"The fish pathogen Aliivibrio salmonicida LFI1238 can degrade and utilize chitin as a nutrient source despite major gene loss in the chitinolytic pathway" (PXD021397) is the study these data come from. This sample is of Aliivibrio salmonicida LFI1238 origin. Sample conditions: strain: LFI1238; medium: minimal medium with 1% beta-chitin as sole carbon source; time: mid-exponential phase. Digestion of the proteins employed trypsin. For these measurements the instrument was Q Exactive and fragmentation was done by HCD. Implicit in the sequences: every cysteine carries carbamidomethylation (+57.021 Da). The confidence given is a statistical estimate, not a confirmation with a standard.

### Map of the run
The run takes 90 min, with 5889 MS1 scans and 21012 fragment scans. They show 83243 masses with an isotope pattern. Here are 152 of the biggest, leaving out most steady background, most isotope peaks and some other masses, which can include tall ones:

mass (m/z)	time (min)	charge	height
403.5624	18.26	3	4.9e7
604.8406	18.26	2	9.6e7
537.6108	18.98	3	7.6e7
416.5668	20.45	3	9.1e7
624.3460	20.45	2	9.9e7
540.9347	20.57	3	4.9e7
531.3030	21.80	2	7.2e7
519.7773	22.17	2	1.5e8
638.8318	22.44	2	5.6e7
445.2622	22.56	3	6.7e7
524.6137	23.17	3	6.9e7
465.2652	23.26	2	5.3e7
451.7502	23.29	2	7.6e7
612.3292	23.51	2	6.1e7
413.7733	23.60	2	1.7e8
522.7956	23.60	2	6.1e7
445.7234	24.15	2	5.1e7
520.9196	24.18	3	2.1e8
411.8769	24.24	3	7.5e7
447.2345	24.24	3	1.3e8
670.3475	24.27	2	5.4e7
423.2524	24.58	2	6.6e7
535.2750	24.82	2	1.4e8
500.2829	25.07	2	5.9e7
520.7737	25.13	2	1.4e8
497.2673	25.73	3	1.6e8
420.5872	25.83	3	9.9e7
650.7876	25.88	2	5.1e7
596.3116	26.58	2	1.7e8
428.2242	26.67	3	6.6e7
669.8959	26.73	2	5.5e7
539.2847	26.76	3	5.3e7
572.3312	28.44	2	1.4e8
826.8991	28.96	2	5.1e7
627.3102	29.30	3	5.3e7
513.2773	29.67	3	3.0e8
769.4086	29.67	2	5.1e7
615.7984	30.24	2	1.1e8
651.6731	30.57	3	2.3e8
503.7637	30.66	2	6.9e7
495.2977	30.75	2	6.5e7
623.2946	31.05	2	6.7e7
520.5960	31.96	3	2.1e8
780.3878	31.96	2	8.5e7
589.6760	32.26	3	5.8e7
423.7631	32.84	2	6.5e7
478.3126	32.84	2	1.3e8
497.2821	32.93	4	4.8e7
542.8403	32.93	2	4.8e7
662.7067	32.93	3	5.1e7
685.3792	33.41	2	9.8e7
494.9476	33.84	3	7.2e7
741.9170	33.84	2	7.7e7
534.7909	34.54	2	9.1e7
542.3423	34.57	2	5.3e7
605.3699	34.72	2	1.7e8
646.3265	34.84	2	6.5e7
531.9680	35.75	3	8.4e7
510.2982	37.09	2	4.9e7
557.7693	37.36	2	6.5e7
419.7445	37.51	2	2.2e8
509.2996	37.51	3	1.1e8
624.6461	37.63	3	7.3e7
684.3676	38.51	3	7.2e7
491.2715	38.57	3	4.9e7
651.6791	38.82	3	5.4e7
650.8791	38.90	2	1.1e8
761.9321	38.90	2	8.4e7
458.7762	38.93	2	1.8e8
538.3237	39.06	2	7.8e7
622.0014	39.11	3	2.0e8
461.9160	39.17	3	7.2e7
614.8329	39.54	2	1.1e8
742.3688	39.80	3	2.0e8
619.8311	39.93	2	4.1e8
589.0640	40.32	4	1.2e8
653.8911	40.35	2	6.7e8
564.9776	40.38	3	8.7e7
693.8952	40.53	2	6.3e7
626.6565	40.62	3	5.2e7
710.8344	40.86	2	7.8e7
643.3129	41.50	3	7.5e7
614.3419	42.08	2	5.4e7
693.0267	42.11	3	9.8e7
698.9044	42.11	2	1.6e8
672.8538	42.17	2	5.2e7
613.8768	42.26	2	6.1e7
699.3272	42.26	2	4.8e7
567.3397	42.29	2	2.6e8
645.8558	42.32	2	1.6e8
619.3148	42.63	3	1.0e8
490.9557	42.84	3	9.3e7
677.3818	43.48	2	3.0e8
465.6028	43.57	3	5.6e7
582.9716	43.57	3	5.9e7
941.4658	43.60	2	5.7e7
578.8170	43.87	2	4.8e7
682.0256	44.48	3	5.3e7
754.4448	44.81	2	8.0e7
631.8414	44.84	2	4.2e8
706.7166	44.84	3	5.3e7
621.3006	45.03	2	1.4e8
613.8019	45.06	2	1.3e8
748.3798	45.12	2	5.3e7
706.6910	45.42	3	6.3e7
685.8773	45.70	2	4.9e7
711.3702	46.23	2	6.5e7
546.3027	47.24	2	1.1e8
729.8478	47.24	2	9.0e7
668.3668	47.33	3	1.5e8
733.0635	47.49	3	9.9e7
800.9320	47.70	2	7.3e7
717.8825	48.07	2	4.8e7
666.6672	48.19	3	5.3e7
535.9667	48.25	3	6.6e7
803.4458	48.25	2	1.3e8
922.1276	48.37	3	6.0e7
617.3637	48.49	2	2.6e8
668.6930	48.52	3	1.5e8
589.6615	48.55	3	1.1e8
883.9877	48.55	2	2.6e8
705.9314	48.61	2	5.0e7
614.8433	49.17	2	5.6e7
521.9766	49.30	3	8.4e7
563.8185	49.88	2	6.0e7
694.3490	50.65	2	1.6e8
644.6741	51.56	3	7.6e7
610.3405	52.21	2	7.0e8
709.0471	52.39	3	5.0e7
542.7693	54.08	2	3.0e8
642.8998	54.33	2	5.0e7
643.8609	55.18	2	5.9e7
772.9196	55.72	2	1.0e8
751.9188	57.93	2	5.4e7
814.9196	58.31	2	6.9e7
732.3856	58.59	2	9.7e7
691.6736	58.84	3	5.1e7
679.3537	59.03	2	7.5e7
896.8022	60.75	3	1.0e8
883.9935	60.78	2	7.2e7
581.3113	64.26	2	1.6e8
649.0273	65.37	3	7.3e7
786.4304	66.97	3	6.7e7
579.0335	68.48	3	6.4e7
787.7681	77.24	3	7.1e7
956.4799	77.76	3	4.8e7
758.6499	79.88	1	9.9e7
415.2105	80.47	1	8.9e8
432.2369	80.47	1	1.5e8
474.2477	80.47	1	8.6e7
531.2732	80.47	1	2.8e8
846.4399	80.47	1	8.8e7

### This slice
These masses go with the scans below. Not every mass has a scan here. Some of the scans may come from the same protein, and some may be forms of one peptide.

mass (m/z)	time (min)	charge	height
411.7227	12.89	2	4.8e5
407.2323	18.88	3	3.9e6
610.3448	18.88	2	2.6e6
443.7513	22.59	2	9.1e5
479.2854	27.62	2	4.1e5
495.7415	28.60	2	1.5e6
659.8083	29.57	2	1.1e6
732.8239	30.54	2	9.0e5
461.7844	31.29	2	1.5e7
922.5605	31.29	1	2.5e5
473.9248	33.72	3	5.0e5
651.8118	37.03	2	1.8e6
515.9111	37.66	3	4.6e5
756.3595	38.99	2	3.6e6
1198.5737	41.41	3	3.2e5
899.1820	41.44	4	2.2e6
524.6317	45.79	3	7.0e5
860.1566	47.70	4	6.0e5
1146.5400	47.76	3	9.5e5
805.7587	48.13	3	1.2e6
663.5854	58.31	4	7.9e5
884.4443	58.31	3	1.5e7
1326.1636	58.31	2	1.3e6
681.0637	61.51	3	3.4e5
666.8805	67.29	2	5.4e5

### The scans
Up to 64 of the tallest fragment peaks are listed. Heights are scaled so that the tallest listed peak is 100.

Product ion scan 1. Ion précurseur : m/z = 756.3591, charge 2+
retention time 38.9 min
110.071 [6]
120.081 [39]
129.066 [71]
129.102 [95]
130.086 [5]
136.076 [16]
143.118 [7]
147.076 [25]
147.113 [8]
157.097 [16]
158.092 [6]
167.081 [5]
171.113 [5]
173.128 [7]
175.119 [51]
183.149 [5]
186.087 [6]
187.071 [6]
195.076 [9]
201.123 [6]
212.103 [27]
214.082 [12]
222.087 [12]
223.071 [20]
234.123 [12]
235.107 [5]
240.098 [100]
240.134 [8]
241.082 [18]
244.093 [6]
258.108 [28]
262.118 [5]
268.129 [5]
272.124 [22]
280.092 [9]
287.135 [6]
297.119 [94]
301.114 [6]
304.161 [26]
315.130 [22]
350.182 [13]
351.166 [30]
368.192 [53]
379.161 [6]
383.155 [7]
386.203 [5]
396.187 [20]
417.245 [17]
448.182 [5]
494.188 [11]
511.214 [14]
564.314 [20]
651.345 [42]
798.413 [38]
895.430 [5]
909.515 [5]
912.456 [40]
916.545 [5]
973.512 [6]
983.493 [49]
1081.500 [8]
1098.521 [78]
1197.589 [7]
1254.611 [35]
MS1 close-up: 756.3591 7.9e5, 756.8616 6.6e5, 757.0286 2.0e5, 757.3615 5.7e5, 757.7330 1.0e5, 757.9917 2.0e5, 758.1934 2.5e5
Proposed peptide: EQGVDANFSFIER, 99%
From: Aminotransferase (aspC, B6EMI6)
Marked peaks: 120.081 -> F immonium, 129.102 -> internal GV-CO, 157.097 -> internal GV, 158.092 -> y1-NH3, 175.119 -> y1, 186.087 -> internal QG, 187.071 -> internal DA, 234.123 -> internal NF-CO, 235.107 -> internal FS, 240.098 -> b2-H2O, 241.082 -> b2-NH3, 258.108 -> b2, 262.118 -> internal NF, 272.124 -> internal GVD, 287.135 -> a3, 297.119 -> b3-H2O, 301.114 -> internal DAN, 304.161 -> y2, 315.130 -> b3, 396.187 -> b4-H2O, 417.245 -> y3, 448.182 -> internal DANF, 511.214 -> b5-H2O, 564.314 -> y4, 651.345 -> y5, 798.413 -> y6, 895.430 -> y7-NH3, 912.456 -> y7, 983.493 -> y8, 1081.500 -> y9-NH3, 1098.521 -> y9, 1197.589 -> y10, 1254.611 -> y11

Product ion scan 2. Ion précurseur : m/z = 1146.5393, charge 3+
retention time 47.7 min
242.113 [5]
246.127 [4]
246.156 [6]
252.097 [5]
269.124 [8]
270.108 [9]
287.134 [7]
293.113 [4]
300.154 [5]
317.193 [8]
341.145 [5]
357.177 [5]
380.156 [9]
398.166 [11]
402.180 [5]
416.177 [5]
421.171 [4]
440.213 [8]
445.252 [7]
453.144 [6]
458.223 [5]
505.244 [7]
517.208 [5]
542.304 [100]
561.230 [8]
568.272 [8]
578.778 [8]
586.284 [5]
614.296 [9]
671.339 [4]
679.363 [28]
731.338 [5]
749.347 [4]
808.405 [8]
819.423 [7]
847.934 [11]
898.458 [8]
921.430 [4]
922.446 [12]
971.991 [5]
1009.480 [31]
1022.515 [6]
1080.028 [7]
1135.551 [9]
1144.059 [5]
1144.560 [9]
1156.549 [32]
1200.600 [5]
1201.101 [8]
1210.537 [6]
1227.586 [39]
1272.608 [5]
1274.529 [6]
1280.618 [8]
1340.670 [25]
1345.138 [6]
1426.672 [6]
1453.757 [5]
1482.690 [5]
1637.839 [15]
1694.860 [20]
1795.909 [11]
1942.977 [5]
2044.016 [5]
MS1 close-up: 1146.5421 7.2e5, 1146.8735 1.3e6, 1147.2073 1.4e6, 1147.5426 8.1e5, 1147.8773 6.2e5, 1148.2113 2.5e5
Proposed peptide: AVEGTQYECLQDTFTGPSLLAFSNEHPGAAAR, 99%
From: Large ribosomal subunit protein uL10 (rplJ, B6ENR5)
Marked peaks: 242.113 -> internal GPS, 246.156 -> y2, 269.124 -> internal GTQ-H2O, 287.134 -> internal GTQ, 293.113 -> internal YE, 300.154 -> b3, 317.193 -> y3, 357.177 -> b4, 402.180 -> internal CLQ, 416.177 -> internal EGTQ, 421.171 -> internal QYE, 440.213 -> b5-H2O, 445.252 -> y5, 453.144 -> internal YEC, 458.223 -> b5, 505.244 -> y10²⁺, 517.208 -> internal CLQD, 542.304 -> y6, 568.272 -> b6-H2O, 578.778 -> y11²⁺, 586.284 -> b6, 614.296 -> y12²⁺, 679.363 -> y7, 731.338 -> b7-H2O, 749.347 -> b7, 808.405 -> y8, 819.423 -> y16²⁺, 847.934 -> y17²⁺, 898.458 -> y18²⁺, 922.446 -> y9, 971.991 -> y19²⁺, 1009.480 -> y10, 1022.515 -> y20²⁺, 1080.028 -> y21²⁺, 1135.551 -> y22-NH3²⁺, 1144.059 -> y22²⁺, 1144.560 -> y22²⁺ M+1, 1156.549 -> y11, 1200.600 -> y23²⁺, 1201.101 -> y23²⁺ M+1, 1227.586 -> y12, 1280.618 -> y24²⁺, 1340.670 -> y13, 1345.138 -> y25²⁺, 1426.672 -> y26²⁺, 1453.757 -> y14, 1637.839 -> y16, 1694.860 -> y17, 1795.909 -> y18, 1942.977 -> y19, 2044.016 -> y20

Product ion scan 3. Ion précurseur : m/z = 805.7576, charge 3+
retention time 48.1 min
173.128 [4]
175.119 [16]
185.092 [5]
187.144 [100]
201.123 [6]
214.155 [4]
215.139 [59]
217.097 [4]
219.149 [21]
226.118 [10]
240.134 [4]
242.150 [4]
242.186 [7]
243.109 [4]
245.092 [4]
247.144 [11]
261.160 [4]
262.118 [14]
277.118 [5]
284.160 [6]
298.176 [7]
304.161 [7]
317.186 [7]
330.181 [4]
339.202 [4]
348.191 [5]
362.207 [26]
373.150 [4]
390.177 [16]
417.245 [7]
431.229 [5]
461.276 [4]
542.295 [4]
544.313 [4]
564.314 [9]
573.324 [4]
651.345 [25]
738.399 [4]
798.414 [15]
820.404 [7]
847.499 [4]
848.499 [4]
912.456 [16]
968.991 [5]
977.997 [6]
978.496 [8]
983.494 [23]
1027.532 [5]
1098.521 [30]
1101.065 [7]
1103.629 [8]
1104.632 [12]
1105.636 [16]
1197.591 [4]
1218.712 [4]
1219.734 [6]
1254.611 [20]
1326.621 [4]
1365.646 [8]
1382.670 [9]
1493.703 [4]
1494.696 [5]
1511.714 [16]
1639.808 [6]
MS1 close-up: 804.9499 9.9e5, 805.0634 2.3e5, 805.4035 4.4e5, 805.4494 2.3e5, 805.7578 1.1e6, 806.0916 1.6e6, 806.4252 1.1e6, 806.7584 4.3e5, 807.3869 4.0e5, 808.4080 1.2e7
Compared with scan 1, the neutral mass is about 903.55 Da heavier. The peaks in common include that scan's y4, y5, y6, y7, y8, y9, y10 and y11.
Proposed peptide: TLFVTTLKEQGVDANFSFIER, 99%
From: Aminotransferase (aspC, B6EMI6)
Marked peaks: 173.128 -> internal VT-CO, 175.119 -> y1, 187.144 -> a2, 201.123 -> internal VT, 215.139 -> b2, 219.149 -> internal FV-CO, 242.186 -> internal LK, 247.144 -> internal FV, 261.160 -> internal LF, 262.118 -> internal NF, 304.161 -> y2, 330.181 -> internal FVT-H2O, 348.191 -> internal FVT, 362.207 -> b3, 417.245 -> y3, 461.276 -> b4, 544.313 -> b5-H2O, 564.314 -> y4, 651.345 -> y5, 798.414 -> y6, 820.404 -> y14²⁺, 912.456 -> y7, 968.991 -> y17-H2O²⁺, 977.997 -> y17²⁺, 978.496 -> y17²⁺ M+1, 983.494 -> y8, 1027.532 -> y18²⁺, 1098.521 -> y9, 1101.065 -> y19²⁺, 1197.591 -> y10, 1254.611 -> y11, 1365.646 -> y12-NH3, 1382.670 -> y12, 1493.703 -> y13-H2O, 1494.696 -> y13-NH3, 1511.714 -> y13, 1639.808 -> y14

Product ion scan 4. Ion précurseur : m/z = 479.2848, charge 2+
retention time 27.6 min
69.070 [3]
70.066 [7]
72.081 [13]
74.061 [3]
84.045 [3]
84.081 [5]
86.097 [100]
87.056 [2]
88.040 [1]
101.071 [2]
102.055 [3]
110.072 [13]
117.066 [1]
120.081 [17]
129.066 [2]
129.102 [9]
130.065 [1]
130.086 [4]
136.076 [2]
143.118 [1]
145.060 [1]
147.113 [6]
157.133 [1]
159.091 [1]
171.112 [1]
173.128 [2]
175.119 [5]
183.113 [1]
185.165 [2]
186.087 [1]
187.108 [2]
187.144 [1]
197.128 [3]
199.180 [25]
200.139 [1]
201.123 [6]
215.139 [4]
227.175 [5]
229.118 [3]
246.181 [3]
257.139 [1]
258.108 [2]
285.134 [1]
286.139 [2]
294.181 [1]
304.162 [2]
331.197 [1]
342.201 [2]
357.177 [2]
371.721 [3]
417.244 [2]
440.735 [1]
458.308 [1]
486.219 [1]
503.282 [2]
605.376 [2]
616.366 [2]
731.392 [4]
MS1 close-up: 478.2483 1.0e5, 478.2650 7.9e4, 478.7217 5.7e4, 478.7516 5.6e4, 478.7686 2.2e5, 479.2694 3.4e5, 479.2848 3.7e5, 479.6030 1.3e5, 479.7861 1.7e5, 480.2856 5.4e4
Proposed peptide: IIDLGAEVK, 99%
From: Heat shock protein 15 (hslR, B6EGP5)
Marked peaks: 72.081 -> V immonium, 84.045 -> E-H2O immonium, 84.081 -> K-NH3 immonium, 86.097 -> L/I immonium, 88.040 -> D immonium, 101.071 -> internal GA-CO, 102.055 -> E immonium, 129.066 -> internal GA, 129.102 -> y1-H2O, 130.086 -> y1-NH3, 143.118 -> internal LG-CO, 147.113 -> y1, 171.112 -> internal LG, 199.180 -> a2, 201.123 -> internal ID-CO, 227.175 -> b2, 229.118 -> internal ID, 246.181 -> y2, 258.108 -> internal GAE, 286.139 -> internal DLG, 342.201 -> b3, 357.177 -> internal DLGA, 503.282 -> y5, 616.366 -> y6, 731.392 -> y7

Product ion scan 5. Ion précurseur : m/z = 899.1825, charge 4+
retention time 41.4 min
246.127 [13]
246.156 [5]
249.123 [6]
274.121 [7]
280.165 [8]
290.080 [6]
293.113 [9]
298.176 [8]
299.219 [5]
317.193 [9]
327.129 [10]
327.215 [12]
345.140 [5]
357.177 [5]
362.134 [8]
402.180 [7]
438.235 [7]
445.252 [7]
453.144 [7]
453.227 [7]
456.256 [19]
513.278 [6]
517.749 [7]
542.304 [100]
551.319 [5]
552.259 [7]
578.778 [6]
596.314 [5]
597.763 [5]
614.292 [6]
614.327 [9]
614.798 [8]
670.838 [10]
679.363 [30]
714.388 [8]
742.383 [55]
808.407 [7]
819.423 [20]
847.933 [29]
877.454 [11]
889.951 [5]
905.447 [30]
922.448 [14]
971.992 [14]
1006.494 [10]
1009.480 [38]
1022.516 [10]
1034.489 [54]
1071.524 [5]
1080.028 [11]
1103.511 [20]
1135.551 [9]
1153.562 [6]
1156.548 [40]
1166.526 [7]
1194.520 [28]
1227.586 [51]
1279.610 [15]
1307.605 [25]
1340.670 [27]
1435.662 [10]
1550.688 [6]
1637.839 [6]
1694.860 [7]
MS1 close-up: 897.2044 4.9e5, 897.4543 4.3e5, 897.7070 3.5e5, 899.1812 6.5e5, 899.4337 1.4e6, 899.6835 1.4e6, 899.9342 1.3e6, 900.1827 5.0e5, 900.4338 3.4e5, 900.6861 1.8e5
Relative to scan 2, the neutral mass is about 156.10 Da heavier. The peaks in common include that scan's y13, y16, y16²⁺, y17, y17²⁺, y19²⁺, y20²⁺ and y21²⁺. Shifted by that mass: that scan's b3 to 456.256 (b4 here), b4 to 513.278 (b5 here), b5 to 614.327 (b6 here), b6 to 742.383 (b7 here), b7 to 905.447 (b8 here).
Proposed peptide: RAVEGTQYECLQDTFTGPSLLAFSNEHPGAAAR, 99%
From: Large ribosomal subunit protein uL10 (rplJ, B6ENR5)
Marked peaks: 246.127 -> internal CL-CO, 246.156 -> y2, 249.123 -> internal TF, 274.121 -> internal CL, 280.165 -> internal PSL-H2O, 290.080 -> internal EC, 293.113 -> internal YE, 298.176 -> internal PSL, 299.219 -> a3, 317.193 -> y3, 327.129 -> internal QDT-H2O, 327.215 -> b3, 345.140 -> internal QDT, 357.177 -> internal LQD, 402.180 -> internal CLQ, 445.252 -> y5, 453.144 -> internal YEC, 453.227 -> b8²⁺, 456.256 -> b4, 513.278 -> b5, 517.749 -> b9²⁺, 542.304 -> y6, 578.778 -> y11²⁺, 596.314 -> b6-H2O, 597.763 -> b10²⁺, 614.292 -> y12²⁺, 614.327 -> b6, 614.798 -> y12²⁺ M+1, 670.838 -> y13²⁺, 679.363 -> y7, 714.388 -> a7, 742.383 -> b7, 808.407 -> y8, 819.423 -> y16²⁺, 847.933 -> y17²⁺, 877.454 -> a8, 889.951 -> y18-NH3²⁺, 905.447 -> b8, 922.448 -> y9, 971.992 -> y19²⁺, 1006.494 -> a9, 1009.480 -> y10, 1022.516 -> y20²⁺, 1034.489 -> b9, 1071.524 -> y21-NH3²⁺, 1080.028 -> y21²⁺, 1135.551 -> y22-NH3²⁺, 1156.548 -> y11, 1166.526 -> a10, 1194.520 -> b10, 1227.586 -> y12, 1279.610 -> a11, 1307.605 -> b11, 1340.670 -> y13, 1435.662 -> b12, 1550.688 -> b13, 1637.839 -> y16, 1694.860 -> y17

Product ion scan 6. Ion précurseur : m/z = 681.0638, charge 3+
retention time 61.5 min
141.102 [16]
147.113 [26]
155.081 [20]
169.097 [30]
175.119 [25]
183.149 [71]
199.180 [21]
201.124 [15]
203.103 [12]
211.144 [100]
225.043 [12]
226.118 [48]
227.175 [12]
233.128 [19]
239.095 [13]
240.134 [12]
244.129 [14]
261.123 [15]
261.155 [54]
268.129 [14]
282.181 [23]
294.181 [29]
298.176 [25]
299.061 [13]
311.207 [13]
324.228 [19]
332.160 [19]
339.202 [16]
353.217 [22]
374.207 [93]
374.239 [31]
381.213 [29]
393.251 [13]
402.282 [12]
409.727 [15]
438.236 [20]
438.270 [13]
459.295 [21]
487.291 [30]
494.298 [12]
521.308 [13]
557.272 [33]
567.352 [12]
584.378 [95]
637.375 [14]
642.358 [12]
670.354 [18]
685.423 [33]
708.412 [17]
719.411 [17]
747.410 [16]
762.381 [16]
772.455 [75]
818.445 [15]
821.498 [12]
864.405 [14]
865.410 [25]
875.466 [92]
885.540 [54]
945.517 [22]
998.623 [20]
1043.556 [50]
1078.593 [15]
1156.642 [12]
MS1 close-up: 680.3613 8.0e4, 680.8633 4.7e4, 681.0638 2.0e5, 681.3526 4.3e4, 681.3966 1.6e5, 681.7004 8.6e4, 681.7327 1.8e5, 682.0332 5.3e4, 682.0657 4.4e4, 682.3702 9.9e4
Proposed peptide: no reliable match
Part of the spectrum fits: TTIIGASGYTGAELALMVFK (3+, m/z 681.70): 147.113 -> y1, 203.103 -> b2, 294.181 -> y2, 393.251 -> y3, 637.375 -> y5, 708.412 -> y6, 821.498 -> y7, 1078.593 -> y10

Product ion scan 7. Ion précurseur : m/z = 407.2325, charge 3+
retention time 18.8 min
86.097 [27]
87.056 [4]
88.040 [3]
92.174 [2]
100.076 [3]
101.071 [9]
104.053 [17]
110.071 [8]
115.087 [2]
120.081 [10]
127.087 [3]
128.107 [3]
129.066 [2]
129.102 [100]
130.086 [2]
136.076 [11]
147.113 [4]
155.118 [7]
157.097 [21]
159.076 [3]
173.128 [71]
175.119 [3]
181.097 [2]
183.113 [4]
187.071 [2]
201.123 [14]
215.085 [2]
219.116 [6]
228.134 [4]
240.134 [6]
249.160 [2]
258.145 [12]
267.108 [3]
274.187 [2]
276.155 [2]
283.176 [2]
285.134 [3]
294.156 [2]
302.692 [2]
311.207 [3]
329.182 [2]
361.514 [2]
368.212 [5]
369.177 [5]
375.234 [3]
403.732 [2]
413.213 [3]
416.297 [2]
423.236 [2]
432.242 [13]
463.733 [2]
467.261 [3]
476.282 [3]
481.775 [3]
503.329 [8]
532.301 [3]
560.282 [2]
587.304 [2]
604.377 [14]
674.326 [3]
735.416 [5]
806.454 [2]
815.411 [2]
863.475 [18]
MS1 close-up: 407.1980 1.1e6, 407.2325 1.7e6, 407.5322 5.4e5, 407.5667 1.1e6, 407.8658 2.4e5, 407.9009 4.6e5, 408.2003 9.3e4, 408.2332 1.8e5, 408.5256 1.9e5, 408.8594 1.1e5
Proposed peptide: GVTVGAMTSLRK, 99%
From: Large ribosomal subunit protein uL10 (rplJ, B6ENR5)
Marked peaks: 86.097 -> L/I immonium, 101.071 -> internal GA-CO, 104.053 -> M immonium, 129.066 -> internal GA, 129.102 -> a2, 130.086 -> y1-NH3, 147.113 -> y1, 157.097 -> b2, 173.128 -> internal VT-CO, 183.113 -> internal VT-H2O, 201.123 -> internal VT, 228.134 -> internal VGA, 240.134 -> b3-H2O, 258.145 -> b3, 302.692 -> y5²⁺, 329.182 -> internal TVGA, 368.212 -> y6²⁺, 403.732 -> y7²⁺, 416.297 -> y3, 423.236 -> y8-H2O²⁺, 432.242 -> y8²⁺, 467.261 -> b6-H2O, 481.775 -> y9²⁺, 503.329 -> y4, 532.301 -> y10²⁺, 604.377 -> y5, 735.416 -> y6, 806.454 -> y7, 863.475 -> y8

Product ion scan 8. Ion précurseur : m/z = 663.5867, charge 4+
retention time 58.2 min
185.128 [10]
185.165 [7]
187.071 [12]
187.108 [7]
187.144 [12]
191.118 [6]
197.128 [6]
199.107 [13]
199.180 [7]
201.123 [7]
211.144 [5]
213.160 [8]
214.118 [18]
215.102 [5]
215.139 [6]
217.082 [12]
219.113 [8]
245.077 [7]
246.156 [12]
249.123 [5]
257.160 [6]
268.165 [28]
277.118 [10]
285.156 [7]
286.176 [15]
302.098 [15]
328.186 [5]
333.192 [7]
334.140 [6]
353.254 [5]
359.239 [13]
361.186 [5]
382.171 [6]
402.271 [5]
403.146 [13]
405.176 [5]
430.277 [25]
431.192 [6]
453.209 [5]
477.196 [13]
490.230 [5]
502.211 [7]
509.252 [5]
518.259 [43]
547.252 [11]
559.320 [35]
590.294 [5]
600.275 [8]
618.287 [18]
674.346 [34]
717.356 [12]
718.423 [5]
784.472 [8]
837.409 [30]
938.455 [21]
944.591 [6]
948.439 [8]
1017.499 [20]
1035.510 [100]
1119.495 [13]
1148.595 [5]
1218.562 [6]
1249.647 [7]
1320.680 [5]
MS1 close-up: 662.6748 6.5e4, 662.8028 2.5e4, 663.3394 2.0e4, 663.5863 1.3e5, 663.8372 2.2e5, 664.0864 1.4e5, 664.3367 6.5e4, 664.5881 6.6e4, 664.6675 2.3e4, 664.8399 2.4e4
Proposed peptide: AAAFEGAVTDADVLATLPTYDEAIAR, 99%
From: Large ribosomal subunit protein uL10 (rplJ, B6ENR5)
Marked peaks: 185.128 -> internal LA, 185.165 -> internal VL-CO, 187.071 -> internal EG, 187.108 -> internal DV-CO, 187.144 -> internal TL-CO, 191.118 -> internal AF-CO, 197.128 -> internal TL-H2O, 199.107 -> internal PT, 201.123 -> internal VT, 211.144 -> internal LP, 213.160 -> internal VL, 214.118 -> b3, 215.102 -> internal DV, 215.139 -> internal TL, 217.082 -> internal TD, 219.113 -> internal AF, 245.077 -> internal DE, 246.156 -> y2, 249.123 -> internal FE-CO, 268.165 -> internal LAT-H2O, 277.118 -> internal FE, 286.176 -> internal LAT, 302.098 -> internal DAD, 328.186 -> internal DVL, 333.192 -> a4, 334.140 -> internal FEG, 359.239 -> y3, 361.186 -> b4, 403.146 -> internal TDAD, 405.176 -> internal AFEG, 430.277 -> y4, 477.196 -> internal PTYD, 490.230 -> b5, 509.252 -> y9-H2O²⁺, 518.259 -> y9²⁺, 547.252 -> b6, 559.320 -> y5, 590.294 -> a7, 600.275 -> b7-H2O, 618.287 -> b7, 674.346 -> y6, 717.356 -> b8, 837.409 -> y7, 938.455 -> y8, 1017.499 -> y9-H2O, 1035.510 -> y9, 1119.495 -> b12, 1148.595 -> y10, 1218.562 -> b13, 1249.647 -> y11, 1320.680 -> y12

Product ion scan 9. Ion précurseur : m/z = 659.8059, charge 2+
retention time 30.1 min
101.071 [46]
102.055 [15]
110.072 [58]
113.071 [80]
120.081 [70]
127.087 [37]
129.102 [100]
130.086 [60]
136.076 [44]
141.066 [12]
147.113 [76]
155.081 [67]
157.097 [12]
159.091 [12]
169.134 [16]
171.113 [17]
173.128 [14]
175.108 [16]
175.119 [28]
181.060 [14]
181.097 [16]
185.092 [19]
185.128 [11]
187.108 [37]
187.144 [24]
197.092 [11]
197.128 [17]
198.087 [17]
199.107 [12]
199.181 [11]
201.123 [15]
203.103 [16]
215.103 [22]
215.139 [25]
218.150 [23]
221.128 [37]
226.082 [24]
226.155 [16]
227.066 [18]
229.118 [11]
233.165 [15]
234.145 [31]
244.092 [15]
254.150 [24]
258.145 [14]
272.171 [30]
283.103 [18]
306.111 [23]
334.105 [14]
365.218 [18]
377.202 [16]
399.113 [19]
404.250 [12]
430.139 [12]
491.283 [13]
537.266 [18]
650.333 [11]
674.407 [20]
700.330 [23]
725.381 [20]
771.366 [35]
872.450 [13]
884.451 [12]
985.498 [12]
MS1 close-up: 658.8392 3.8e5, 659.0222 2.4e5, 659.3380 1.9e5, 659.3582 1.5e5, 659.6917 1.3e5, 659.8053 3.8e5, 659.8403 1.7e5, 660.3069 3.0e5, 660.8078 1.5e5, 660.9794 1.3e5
Proposed peptide: QNGM(ox)FSFSGLSK, 99%
From: Aminotransferase (aspC, B6EMI6)
Marked peaks: 101.071 -> a1, 120.081 -> F immonium, 129.102 -> y1-H2O, 130.086 -> y1-NH3, 147.113 -> y1, 226.082 -> b2-NH3, 234.145 -> y2, 258.145 -> internal SGL, 283.103 -> b3-NH3, 404.250 -> y4, 430.139 -> b4-NH3, 491.283 -> y5, 725.381 -> y7, 872.450 -> y8

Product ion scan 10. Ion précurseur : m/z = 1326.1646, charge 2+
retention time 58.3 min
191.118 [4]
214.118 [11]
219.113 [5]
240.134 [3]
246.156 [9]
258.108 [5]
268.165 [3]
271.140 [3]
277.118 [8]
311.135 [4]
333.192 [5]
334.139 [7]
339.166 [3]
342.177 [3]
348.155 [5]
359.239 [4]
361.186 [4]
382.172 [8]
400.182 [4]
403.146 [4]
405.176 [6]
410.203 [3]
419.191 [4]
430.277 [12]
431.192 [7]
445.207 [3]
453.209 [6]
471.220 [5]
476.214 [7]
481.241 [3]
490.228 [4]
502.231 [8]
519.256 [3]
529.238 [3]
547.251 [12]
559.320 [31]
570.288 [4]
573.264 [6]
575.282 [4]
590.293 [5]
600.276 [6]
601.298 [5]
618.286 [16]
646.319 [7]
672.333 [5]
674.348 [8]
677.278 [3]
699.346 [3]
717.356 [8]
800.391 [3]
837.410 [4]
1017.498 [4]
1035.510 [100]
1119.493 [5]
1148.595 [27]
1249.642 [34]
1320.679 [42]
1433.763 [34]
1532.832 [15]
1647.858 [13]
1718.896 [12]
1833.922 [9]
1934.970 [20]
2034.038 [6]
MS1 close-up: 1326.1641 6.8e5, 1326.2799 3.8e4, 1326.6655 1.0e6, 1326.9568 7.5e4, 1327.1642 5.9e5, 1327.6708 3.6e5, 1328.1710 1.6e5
The same neutral mass as scan 8, at another charge and at about the same time. Recurring here: that scan's y4, y5, y6, y7, y9, y10, y11 and y12.
Proposed peptide: AAAFEGAVTDADVLATLPTYDEAIAR, 99%
From: Large ribosomal subunit protein uL10 (rplJ, B6ENR5)
Marked peaks: 191.118 -> internal AF-CO, 214.118 -> b3, 219.113 -> internal AF, 246.156 -> y2, 258.108 -> internal EGA, 277.118 -> internal FE, 333.192 -> a4, 334.139 -> internal FEG, 348.155 -> internal AFE, 359.239 -> y3, 361.186 -> b4, 403.146 -> internal TDAD, 405.176 -> internal AFEG, 419.191 -> internal AAFE, 430.277 -> y4, 490.228 -> b5, 519.256 -> a6, 529.238 -> b6-H2O, 547.251 -> b6, 559.320 -> y5, 590.293 -> a7, 600.276 -> b7-H2O, 618.286 -> b7, 674.348 -> y6, 677.278 -> internal PTYDEA, 699.346 -> b8-H2O, 717.356 -> b8, 800.391 -> b9-H2O, 837.410 -> y7, 1017.498 -> y9-H2O, 1035.510 -> y9, 1119.493 -> b12, 1148.595 -> y10, 1249.642 -> y11, 1320.679 -> y12, 1433.763 -> y13, 1532.832 -> y14, 1647.858 -> y15, 1718.896 -> y16, 1833.922 -> y17, 1934.970 -> y18, 2034.038 -> y19

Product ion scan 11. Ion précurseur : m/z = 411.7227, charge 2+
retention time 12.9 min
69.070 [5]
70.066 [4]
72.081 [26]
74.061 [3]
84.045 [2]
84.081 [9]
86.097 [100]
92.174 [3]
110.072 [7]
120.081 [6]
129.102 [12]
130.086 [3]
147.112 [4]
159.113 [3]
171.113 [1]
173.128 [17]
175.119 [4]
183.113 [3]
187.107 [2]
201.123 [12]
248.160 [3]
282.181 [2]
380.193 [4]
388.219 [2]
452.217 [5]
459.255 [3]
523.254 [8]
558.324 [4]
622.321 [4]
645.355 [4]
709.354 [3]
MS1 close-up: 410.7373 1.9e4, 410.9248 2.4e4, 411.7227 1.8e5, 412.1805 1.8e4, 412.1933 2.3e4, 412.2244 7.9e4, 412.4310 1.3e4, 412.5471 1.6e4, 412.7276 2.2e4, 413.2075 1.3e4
Proposed peptide: ISVAGM(ox)TK, 99%
From: Aminotransferase (aspC, B6EMI6)
Marked peaks: 72.081 -> V immonium, 74.061 -> T immonium, 84.081 -> K-NH3 immonium, 86.097 -> L/I immonium, 129.102 -> y1-H2O, 130.086 -> y1-NH3, 147.112 -> y1, 159.113 -> internal SV-CO, 171.113 -> internal VA, 173.128 -> a2, 183.113 -> b2-H2O, 187.107 -> internal SV, 201.123 -> b2, 248.160 -> y2, 282.181 -> b3-H2O, 388.219 -> y4-CH4SO, 452.217 -> y4, 459.255 -> y5-CH4SO, 523.254 -> y5, 558.324 -> y6-CH4SO, 622.321 -> y6, 645.355 -> y7-CH4SO, 709.354 -> y7

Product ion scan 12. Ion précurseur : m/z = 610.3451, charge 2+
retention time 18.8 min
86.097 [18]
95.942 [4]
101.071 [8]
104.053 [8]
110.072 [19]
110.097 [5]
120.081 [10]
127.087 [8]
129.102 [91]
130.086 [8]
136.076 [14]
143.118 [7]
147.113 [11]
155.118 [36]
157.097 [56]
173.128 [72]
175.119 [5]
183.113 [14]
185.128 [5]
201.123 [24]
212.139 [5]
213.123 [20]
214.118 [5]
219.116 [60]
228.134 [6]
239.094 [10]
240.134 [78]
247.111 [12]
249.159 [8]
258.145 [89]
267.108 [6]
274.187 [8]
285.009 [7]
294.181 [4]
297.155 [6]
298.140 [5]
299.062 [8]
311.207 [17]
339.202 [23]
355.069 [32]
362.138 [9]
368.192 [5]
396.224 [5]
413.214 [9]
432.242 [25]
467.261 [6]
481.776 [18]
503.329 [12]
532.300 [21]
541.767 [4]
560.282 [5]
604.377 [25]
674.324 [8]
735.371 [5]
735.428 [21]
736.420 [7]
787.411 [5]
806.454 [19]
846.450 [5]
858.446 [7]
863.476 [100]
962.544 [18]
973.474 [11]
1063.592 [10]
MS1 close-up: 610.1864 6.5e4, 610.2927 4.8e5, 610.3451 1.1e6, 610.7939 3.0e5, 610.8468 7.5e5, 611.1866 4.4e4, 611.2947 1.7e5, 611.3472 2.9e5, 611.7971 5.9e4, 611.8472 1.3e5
Same neutral mass as scan 7, in a different charge state and at about the same time. Recurring here: scan 7's y1, y4, y5, y7, y8, y8²⁺, y9²⁺ and y10²⁺.
Proposed peptide: GVTVGAMTSLRK, 99%
From: Large ribosomal subunit protein uL10 (rplJ, B6ENR5)
Marked peaks: 86.097 -> L/I immonium, 104.053 -> M immonium, 129.102 -> a2, 130.086 -> y1-NH3, 147.113 -> y1, 157.097 -> b2, 173.128 -> internal VT-CO, 183.113 -> internal VT-H2O, 201.123 -> internal VT, 228.134 -> internal VGA, 240.134 -> b3-H2O, 258.145 -> b3, 339.202 -> b4-H2O, 396.224 -> b5-H2O, 432.242 -> y8²⁺, 467.261 -> b6-H2O, 481.776 -> y9²⁺, 503.329 -> y4, 532.300 -> y10²⁺, 604.377 -> y5, 806.454 -> y7, 846.450 -> y8-NH3, 863.476 -> y8, 962.544 -> y9, 1063.592 -> y10
Likely co-fragmented peptide: M(ox)VDALNFHEK (2+, m/z 610.29): 247.111 -> b2, 362.138 -> b3, 413.214 -> y3, 560.282 -> y4, 674.324 -> y5, 787.411 -> y6, 858.446 -> y7, 973.474 -> y8

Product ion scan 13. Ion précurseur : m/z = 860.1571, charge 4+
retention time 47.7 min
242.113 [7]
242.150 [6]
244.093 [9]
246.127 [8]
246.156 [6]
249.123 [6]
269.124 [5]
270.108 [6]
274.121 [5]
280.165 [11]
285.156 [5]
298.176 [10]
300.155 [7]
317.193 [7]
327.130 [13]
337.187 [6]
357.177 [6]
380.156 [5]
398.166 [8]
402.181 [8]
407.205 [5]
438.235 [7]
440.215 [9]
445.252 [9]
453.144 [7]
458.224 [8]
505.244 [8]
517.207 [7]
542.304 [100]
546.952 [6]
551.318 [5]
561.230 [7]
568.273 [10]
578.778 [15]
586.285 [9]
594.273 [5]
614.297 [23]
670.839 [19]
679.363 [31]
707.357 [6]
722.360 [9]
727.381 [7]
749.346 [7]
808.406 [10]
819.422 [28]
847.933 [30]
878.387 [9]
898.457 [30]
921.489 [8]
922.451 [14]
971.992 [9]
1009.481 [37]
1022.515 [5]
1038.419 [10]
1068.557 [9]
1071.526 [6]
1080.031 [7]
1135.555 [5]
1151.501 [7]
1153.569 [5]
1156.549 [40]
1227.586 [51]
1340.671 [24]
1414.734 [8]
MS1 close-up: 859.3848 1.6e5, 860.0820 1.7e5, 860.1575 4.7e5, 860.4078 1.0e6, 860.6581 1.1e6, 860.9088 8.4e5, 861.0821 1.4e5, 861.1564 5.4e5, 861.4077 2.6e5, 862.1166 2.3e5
Same neutral mass as scan 2, at another charge and at about the same time. Shared peaks include that scan's y12²⁺, y13, y16²⁺, y17²⁺, y18²⁺, y19²⁺, y20²⁺ and y21²⁺.
Proposed peptide: AVEGTQYECLQDTFTGPSLLAFSNEHPGAAAR, 99%
From: Large ribosomal subunit protein uL10 (rplJ, B6ENR5)
Marked peaks: 242.113 -> internal GPS, 242.150 -> internal LQ, 244.093 -> internal QD, 246.127 -> internal CL-CO, 246.156 -> y2, 249.123 -> internal TF, 274.121 -> internal CL, 280.165 -> internal PSL-H2O, 298.176 -> internal PSL, 300.155 -> b3, 317.193 -> y3, 357.177 -> b4, 402.181 -> internal CLQ, 440.215 -> b5-H2O, 445.252 -> y5, 453.144 -> internal YEC, 458.224 -> b5, 505.244 -> y10²⁺, 517.207 -> internal CLQD, 542.304 -> y6, 568.273 -> b6-H2O, 578.778 -> y11²⁺, 586.285 -> b6, 614.297 -> y12²⁺, 670.839 -> y13²⁺, 679.363 -> y7, 727.381 -> y14²⁺, 749.346 -> b7, 808.406 -> y8, 819.422 -> y16²⁺, 847.933 -> y17²⁺, 878.387 -> b8, 898.457 -> y18²⁺, 922.451 -> y9, 971.992 -> y19²⁺, 1009.481 -> y10, 1022.515 -> y20²⁺, 1038.419 -> b9, 1080.031 -> y21²⁺, 1135.555 -> y22-NH3²⁺, 1151.501 -> b10, 1156.549 -> y11, 1227.586 -> y12, 1340.671 -> y13

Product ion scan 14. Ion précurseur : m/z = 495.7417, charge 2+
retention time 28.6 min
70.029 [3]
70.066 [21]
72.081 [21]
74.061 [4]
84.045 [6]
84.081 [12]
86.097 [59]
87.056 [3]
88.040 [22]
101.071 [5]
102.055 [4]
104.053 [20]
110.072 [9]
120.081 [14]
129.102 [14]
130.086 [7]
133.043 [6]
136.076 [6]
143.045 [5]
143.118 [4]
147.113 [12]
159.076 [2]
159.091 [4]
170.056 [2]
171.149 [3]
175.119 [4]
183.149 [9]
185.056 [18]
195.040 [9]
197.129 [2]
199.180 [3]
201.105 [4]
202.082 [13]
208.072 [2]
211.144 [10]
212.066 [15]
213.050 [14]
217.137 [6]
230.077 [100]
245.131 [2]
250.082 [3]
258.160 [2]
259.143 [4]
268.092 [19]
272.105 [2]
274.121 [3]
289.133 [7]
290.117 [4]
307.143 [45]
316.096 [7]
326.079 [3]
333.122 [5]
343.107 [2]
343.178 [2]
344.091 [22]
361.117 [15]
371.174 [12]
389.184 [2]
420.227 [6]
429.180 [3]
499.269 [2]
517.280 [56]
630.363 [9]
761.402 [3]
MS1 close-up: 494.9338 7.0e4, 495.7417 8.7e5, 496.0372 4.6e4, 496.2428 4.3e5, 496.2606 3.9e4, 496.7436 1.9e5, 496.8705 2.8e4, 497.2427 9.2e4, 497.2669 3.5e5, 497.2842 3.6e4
Proposed peptide: DNMLPLCK, 99%
From: Aminotransferase (aspC, B6EMI6)
Marked peaks: 70.066 -> P immonium, 84.081 -> K-NH3 immonium, 86.097 -> L/I immonium, 87.056 -> N immonium, 88.040 -> a1, 104.053 -> M immonium, 129.102 -> y1-H2O, 130.086 -> y1-NH3, 133.043 -> C(cam) immonium, 147.113 -> y1, 183.149 -> internal LP-CO, 202.082 -> a2, 211.144 -> internal LP, 212.066 -> b2-H2O, 213.050 -> b2-NH3, 217.137 -> internal ML-CO, 230.077 -> b2, 245.131 -> internal ML, 259.143 -> y4²⁺, 274.121 -> internal LC, 289.133 -> y2-H2O, 290.117 -> y2-NH3, 307.143 -> y2, 333.122 -> a3, 343.107 -> b3-H2O, 344.091 -> b3-NH3, 361.117 -> b3, 371.174 -> internal PLC, 420.227 -> y3, 499.269 -> y4-H2O, 517.280 -> y4, 630.363 -> y5, 761.402 -> y6

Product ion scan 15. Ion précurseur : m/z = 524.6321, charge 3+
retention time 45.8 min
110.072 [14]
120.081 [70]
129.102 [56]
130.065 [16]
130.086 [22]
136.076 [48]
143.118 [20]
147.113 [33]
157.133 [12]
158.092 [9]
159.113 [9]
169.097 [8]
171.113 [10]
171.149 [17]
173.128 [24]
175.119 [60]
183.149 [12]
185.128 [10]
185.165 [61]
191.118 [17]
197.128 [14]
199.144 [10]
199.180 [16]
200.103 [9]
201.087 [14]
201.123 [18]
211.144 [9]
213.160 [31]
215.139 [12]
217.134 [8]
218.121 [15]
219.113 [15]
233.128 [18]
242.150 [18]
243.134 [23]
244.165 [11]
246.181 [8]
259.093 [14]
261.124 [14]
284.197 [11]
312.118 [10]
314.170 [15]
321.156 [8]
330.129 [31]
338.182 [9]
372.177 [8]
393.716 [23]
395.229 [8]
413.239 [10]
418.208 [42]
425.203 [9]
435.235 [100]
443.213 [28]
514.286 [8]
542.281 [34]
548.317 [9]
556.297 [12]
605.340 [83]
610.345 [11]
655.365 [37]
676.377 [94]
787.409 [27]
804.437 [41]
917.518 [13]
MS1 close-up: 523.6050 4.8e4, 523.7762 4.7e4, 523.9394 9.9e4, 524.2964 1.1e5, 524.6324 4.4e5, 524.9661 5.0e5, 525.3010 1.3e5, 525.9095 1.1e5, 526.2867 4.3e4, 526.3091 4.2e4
Proposed peptide: VLEEALIQAGLPYR, 98%
From: DNA helicase II (uvrD, B6EPK3)
Marked peaks: 136.076 -> Y immonium, 143.118 -> internal GL-CO, 157.133 -> internal AL-CO, 158.092 -> y1-NH3, 171.113 -> internal GL, 175.119 -> y1, 183.149 -> internal LP-CO, 185.128 -> internal AL, 185.165 -> a2, 200.103 -> internal QA, 201.087 -> internal EA, 211.144 -> internal LP, 213.160 -> b2, 215.139 -> internal LE-CO, 218.121 -> y3²⁺, 233.128 -> internal PY-CO, 242.150 -> internal IQ, 243.134 -> internal LE, 259.093 -> internal EE, 261.124 -> internal PY, 312.118 -> internal EEA-H2O, 314.170 -> internal EAL, 321.156 -> y2-NH3, 330.129 -> internal EEA, 338.182 -> y2, 372.177 -> internal LEE, 418.208 -> y3-NH3, 435.235 -> y3, 443.213 -> internal LEEA, 514.286 -> a5, 542.281 -> b5, 548.317 -> y4, 605.340 -> y5, 655.365 -> b6, 676.377 -> y6, 787.409 -> y7-NH3, 804.437 -> y7, 917.518 -> y8

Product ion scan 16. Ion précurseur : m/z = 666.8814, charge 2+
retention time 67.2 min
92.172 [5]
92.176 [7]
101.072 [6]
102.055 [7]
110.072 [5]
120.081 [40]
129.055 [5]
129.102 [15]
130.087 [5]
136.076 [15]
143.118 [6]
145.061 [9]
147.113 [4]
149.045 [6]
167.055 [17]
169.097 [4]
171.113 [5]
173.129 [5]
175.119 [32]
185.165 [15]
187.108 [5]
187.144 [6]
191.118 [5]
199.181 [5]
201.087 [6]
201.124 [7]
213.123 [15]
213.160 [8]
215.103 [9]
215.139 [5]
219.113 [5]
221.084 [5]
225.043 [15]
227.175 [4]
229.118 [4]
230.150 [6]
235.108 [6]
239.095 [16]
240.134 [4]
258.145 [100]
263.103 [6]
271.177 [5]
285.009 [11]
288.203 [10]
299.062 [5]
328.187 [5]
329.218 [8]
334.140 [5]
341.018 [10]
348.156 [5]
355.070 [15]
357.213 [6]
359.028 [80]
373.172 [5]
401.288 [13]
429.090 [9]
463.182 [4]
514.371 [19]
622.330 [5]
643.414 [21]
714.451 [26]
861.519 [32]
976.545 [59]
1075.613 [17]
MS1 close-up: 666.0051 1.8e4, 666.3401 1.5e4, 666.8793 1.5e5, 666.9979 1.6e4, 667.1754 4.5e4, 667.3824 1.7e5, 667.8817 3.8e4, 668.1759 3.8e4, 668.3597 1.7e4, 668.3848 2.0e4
Proposed peptide: SGLVDFAEILLR, 99%
From: DNA helicase II (uvrD, B6EPK3)
Marked peaks: 102.055 -> E immonium, 120.081 -> F immonium, 143.118 -> internal GL-CO, 145.061 -> b2, 171.113 -> internal GL, 175.119 -> y1, 185.165 -> internal LV-CO, 187.108 -> internal VD-CO, 191.118 -> internal FA-CO, 199.181 -> internal IL-CO, 201.087 -> internal AE, 213.160 -> internal LV, 215.103 -> internal VD, 219.113 -> internal FA, 227.175 -> internal IL, 230.150 -> a3, 235.108 -> internal DF-CO, 240.134 -> b3-H2O, 258.145 -> b3, 263.103 -> internal DF, 271.177 -> y2-NH3, 288.203 -> y2, 328.187 -> internal LVD, 329.218 -> a4, 334.140 -> internal DFA, 348.156 -> internal FAE, 357.213 -> b4, 401.288 -> y3, 463.182 -> internal DFAE, 514.371 -> y4, 643.414 -> y5, 714.451 -> y6, 861.519 -> y7, 976.545 -> y8, 1075.613 -> y9

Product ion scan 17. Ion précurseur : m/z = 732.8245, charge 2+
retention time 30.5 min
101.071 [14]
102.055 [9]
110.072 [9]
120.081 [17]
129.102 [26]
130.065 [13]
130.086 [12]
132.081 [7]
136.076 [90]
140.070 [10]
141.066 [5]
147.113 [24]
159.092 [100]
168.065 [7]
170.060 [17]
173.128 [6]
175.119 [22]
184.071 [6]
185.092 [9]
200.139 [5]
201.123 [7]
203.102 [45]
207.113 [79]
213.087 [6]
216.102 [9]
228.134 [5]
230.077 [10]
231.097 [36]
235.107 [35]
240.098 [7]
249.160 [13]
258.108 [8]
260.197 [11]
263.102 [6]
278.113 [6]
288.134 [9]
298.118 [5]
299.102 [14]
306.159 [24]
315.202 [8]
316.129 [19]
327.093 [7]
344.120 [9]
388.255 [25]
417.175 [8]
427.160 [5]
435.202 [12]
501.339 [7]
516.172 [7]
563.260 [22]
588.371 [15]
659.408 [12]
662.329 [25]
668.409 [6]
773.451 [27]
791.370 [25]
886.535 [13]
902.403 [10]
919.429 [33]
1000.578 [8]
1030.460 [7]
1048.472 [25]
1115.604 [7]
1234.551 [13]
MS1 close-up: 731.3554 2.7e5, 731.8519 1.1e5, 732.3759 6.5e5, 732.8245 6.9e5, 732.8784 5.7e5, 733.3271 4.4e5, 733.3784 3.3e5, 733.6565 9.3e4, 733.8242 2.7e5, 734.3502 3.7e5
Proposed peptide: TEWEQEVQEMR, 99%
From: Aminotransferase (aspC, B6EMI6)
Marked peaks: 101.071 -> Q immonium, 102.055 -> E immonium, 159.092 -> W immonium, 175.119 -> y1, 203.102 -> a2, 213.087 -> b2-H2O, 231.097 -> b2, 306.159 -> y2, 417.175 -> b3, 435.202 -> y3, 563.260 -> y4, 662.329 -> y5, 791.370 -> y6, 919.429 -> y7, 1048.472 -> y8, 1234.551 -> y9

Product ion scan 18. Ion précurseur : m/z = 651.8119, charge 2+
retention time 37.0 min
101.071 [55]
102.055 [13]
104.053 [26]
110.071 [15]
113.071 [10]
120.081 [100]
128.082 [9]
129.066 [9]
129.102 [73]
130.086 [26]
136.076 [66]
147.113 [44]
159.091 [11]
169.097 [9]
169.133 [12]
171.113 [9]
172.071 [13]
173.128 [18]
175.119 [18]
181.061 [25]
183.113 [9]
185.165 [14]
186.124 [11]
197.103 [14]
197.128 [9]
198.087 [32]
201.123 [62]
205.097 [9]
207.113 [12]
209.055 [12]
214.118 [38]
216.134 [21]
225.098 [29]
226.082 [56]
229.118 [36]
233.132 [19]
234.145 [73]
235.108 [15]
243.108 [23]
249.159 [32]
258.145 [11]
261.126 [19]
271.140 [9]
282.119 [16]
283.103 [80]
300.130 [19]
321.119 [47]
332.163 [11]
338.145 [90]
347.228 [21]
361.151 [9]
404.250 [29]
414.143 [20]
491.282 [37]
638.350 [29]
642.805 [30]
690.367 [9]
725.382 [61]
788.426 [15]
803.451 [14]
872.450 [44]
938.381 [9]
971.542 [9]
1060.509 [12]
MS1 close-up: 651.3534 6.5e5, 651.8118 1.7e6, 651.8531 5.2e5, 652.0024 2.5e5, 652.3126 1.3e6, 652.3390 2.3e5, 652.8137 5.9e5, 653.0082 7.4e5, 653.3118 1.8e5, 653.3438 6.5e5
Relative to scan 9, this peptide measures about 15.99 Da lighter. The peaks in common include that scan's y1, y2, y4, y5, y7 and y8.
Proposed peptide: QNGMFSFSGLSK, 99%
From: Aminotransferase (aspC, B6EMI6)
Marked peaks: 101.071 -> a1, 104.053 -> M immonium, 120.081 -> F immonium, 129.102 -> y1-H2O, 130.086 -> y1-NH3, 147.113 -> y1, 171.113 -> internal GL, 172.071 -> internal NG, 173.128 -> internal LS-CO, 183.113 -> internal LS-H2O, 201.123 -> internal LS, 207.113 -> internal FS-CO, 216.134 -> y2-H2O, 225.098 -> b2-H2O, 226.082 -> b2-NH3, 234.145 -> y2, 235.108 -> internal FS, 243.108 -> b2, 258.145 -> internal SGL, 282.119 -> b3-H2O, 283.103 -> b3-NH3, 300.130 -> b3, 347.228 -> y3, 404.250 -> y4, 414.143 -> b4-NH3, 491.282 -> y5, 638.350 -> y6, 642.805 -> prec-H2O²⁺, 725.382 -> y7, 872.450 -> y8, 938.381 -> b9-H2O, 1060.509 -> y10

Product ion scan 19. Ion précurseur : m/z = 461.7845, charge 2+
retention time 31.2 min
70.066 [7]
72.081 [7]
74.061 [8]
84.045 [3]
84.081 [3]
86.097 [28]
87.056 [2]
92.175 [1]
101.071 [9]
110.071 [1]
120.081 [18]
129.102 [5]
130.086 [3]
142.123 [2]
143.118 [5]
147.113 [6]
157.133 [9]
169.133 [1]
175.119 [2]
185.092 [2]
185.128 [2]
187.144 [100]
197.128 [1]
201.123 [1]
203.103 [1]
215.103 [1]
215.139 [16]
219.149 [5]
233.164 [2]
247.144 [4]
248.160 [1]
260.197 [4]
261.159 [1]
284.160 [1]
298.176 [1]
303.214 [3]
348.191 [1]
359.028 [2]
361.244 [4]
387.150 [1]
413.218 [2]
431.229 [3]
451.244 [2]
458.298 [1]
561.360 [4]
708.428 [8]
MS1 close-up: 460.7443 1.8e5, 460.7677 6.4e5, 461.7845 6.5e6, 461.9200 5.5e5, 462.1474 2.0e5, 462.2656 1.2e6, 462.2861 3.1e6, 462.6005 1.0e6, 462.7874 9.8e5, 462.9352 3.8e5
Proposed peptide: TLFVTTLK, 99%
From: Aminotransferase (aspC, B6EMI6)
Marked peaks: 72.081 -> V immonium, 74.061 -> a1, 84.081 -> K-NH3 immonium, 86.097 -> L/I immonium, 120.081 -> F immonium, 129.102 -> y1-H2O, 130.086 -> y1-NH3, 147.113 -> y1, 185.092 -> internal TT-H2O, 187.144 -> a2, 197.128 -> b2-H2O, 201.123 -> internal VT, 203.103 -> internal TT, 215.139 -> b2, 219.149 -> internal FV-CO, 233.164 -> internal LF-CO, 247.144 -> internal FV, 260.197 -> y2, 261.159 -> internal LF, 348.191 -> internal FVT, 361.244 -> y3, 561.360 -> y5, 708.428 -> y6

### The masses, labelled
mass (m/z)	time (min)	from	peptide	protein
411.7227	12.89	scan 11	ISVAGM(ox)TK	aspC
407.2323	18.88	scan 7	GVTVGAMTSLRK	rplJ
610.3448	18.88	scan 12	GVTVGAMTSLRK	rplJ
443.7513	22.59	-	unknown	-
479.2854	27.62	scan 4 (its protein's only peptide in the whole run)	IIDLGAEVK	hslR (rests on one peptide)
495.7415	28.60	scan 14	DNMLPLCK	aspC
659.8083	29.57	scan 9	QNGM(ox)FSFSGLSK	aspC
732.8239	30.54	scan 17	TEWEQEVQEMR	aspC
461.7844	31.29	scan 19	TLFVTTLK	aspC
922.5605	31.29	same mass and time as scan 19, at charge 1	TLFVTTLK	aspC
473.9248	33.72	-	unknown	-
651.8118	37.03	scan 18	QNGMFSFSGLSK	aspC
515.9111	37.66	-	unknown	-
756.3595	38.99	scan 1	EQGVDANFSFIER	aspC
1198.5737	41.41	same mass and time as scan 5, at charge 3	RAVEGTQYECLQDTFTGPSLLAFSNEHPGAAAR	rplJ
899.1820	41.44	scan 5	RAVEGTQYECLQDTFTGPSLLAFSNEHPGAAAR	rplJ
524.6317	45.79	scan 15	VLEEALIQAGLPYR	uvrD
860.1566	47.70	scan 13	AVEGTQYECLQDTFTGPSLLAFSNEHPGAAAR	rplJ
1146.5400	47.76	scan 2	AVEGTQYECLQDTFTGPSLLAFSNEHPGAAAR	rplJ
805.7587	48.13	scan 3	TLFVTTLKEQGVDANFSFIER	aspC
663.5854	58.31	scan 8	AAAFEGAVTDADVLATLPTYDEAIAR	rplJ
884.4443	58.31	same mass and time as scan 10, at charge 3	AAAFEGAVTDADVLATLPTYDEAIAR	rplJ
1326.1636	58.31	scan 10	AAAFEGAVTDADVLATLPTYDEAIAR	rplJ
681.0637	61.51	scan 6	unknown	-
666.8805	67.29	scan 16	SGLVDFAEILLR	uvrD

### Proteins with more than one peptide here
- Scans 1, 3, 9, 11, 14, 17, 18 and 19: 7 peptides of Aminotransferase (aspC, B6EMI6). These scans cover residues 308-318, 326-358 and 378-393 of its 399 residues.
- Scans 2, 5, 7, 8, 10, 12 and 13: 4 peptides of Large ribosomal subunit protein uL10 (rplJ, B6ENR5). These scans cover residues 32-43, 62-94 and 110-135 of its 164 residues.
- Scans 15 and 16: 2 peptides of DNA helicase II (uvrD, B6EPK3). These scans cover residues 184-195 and 362-375 of its 734 residues.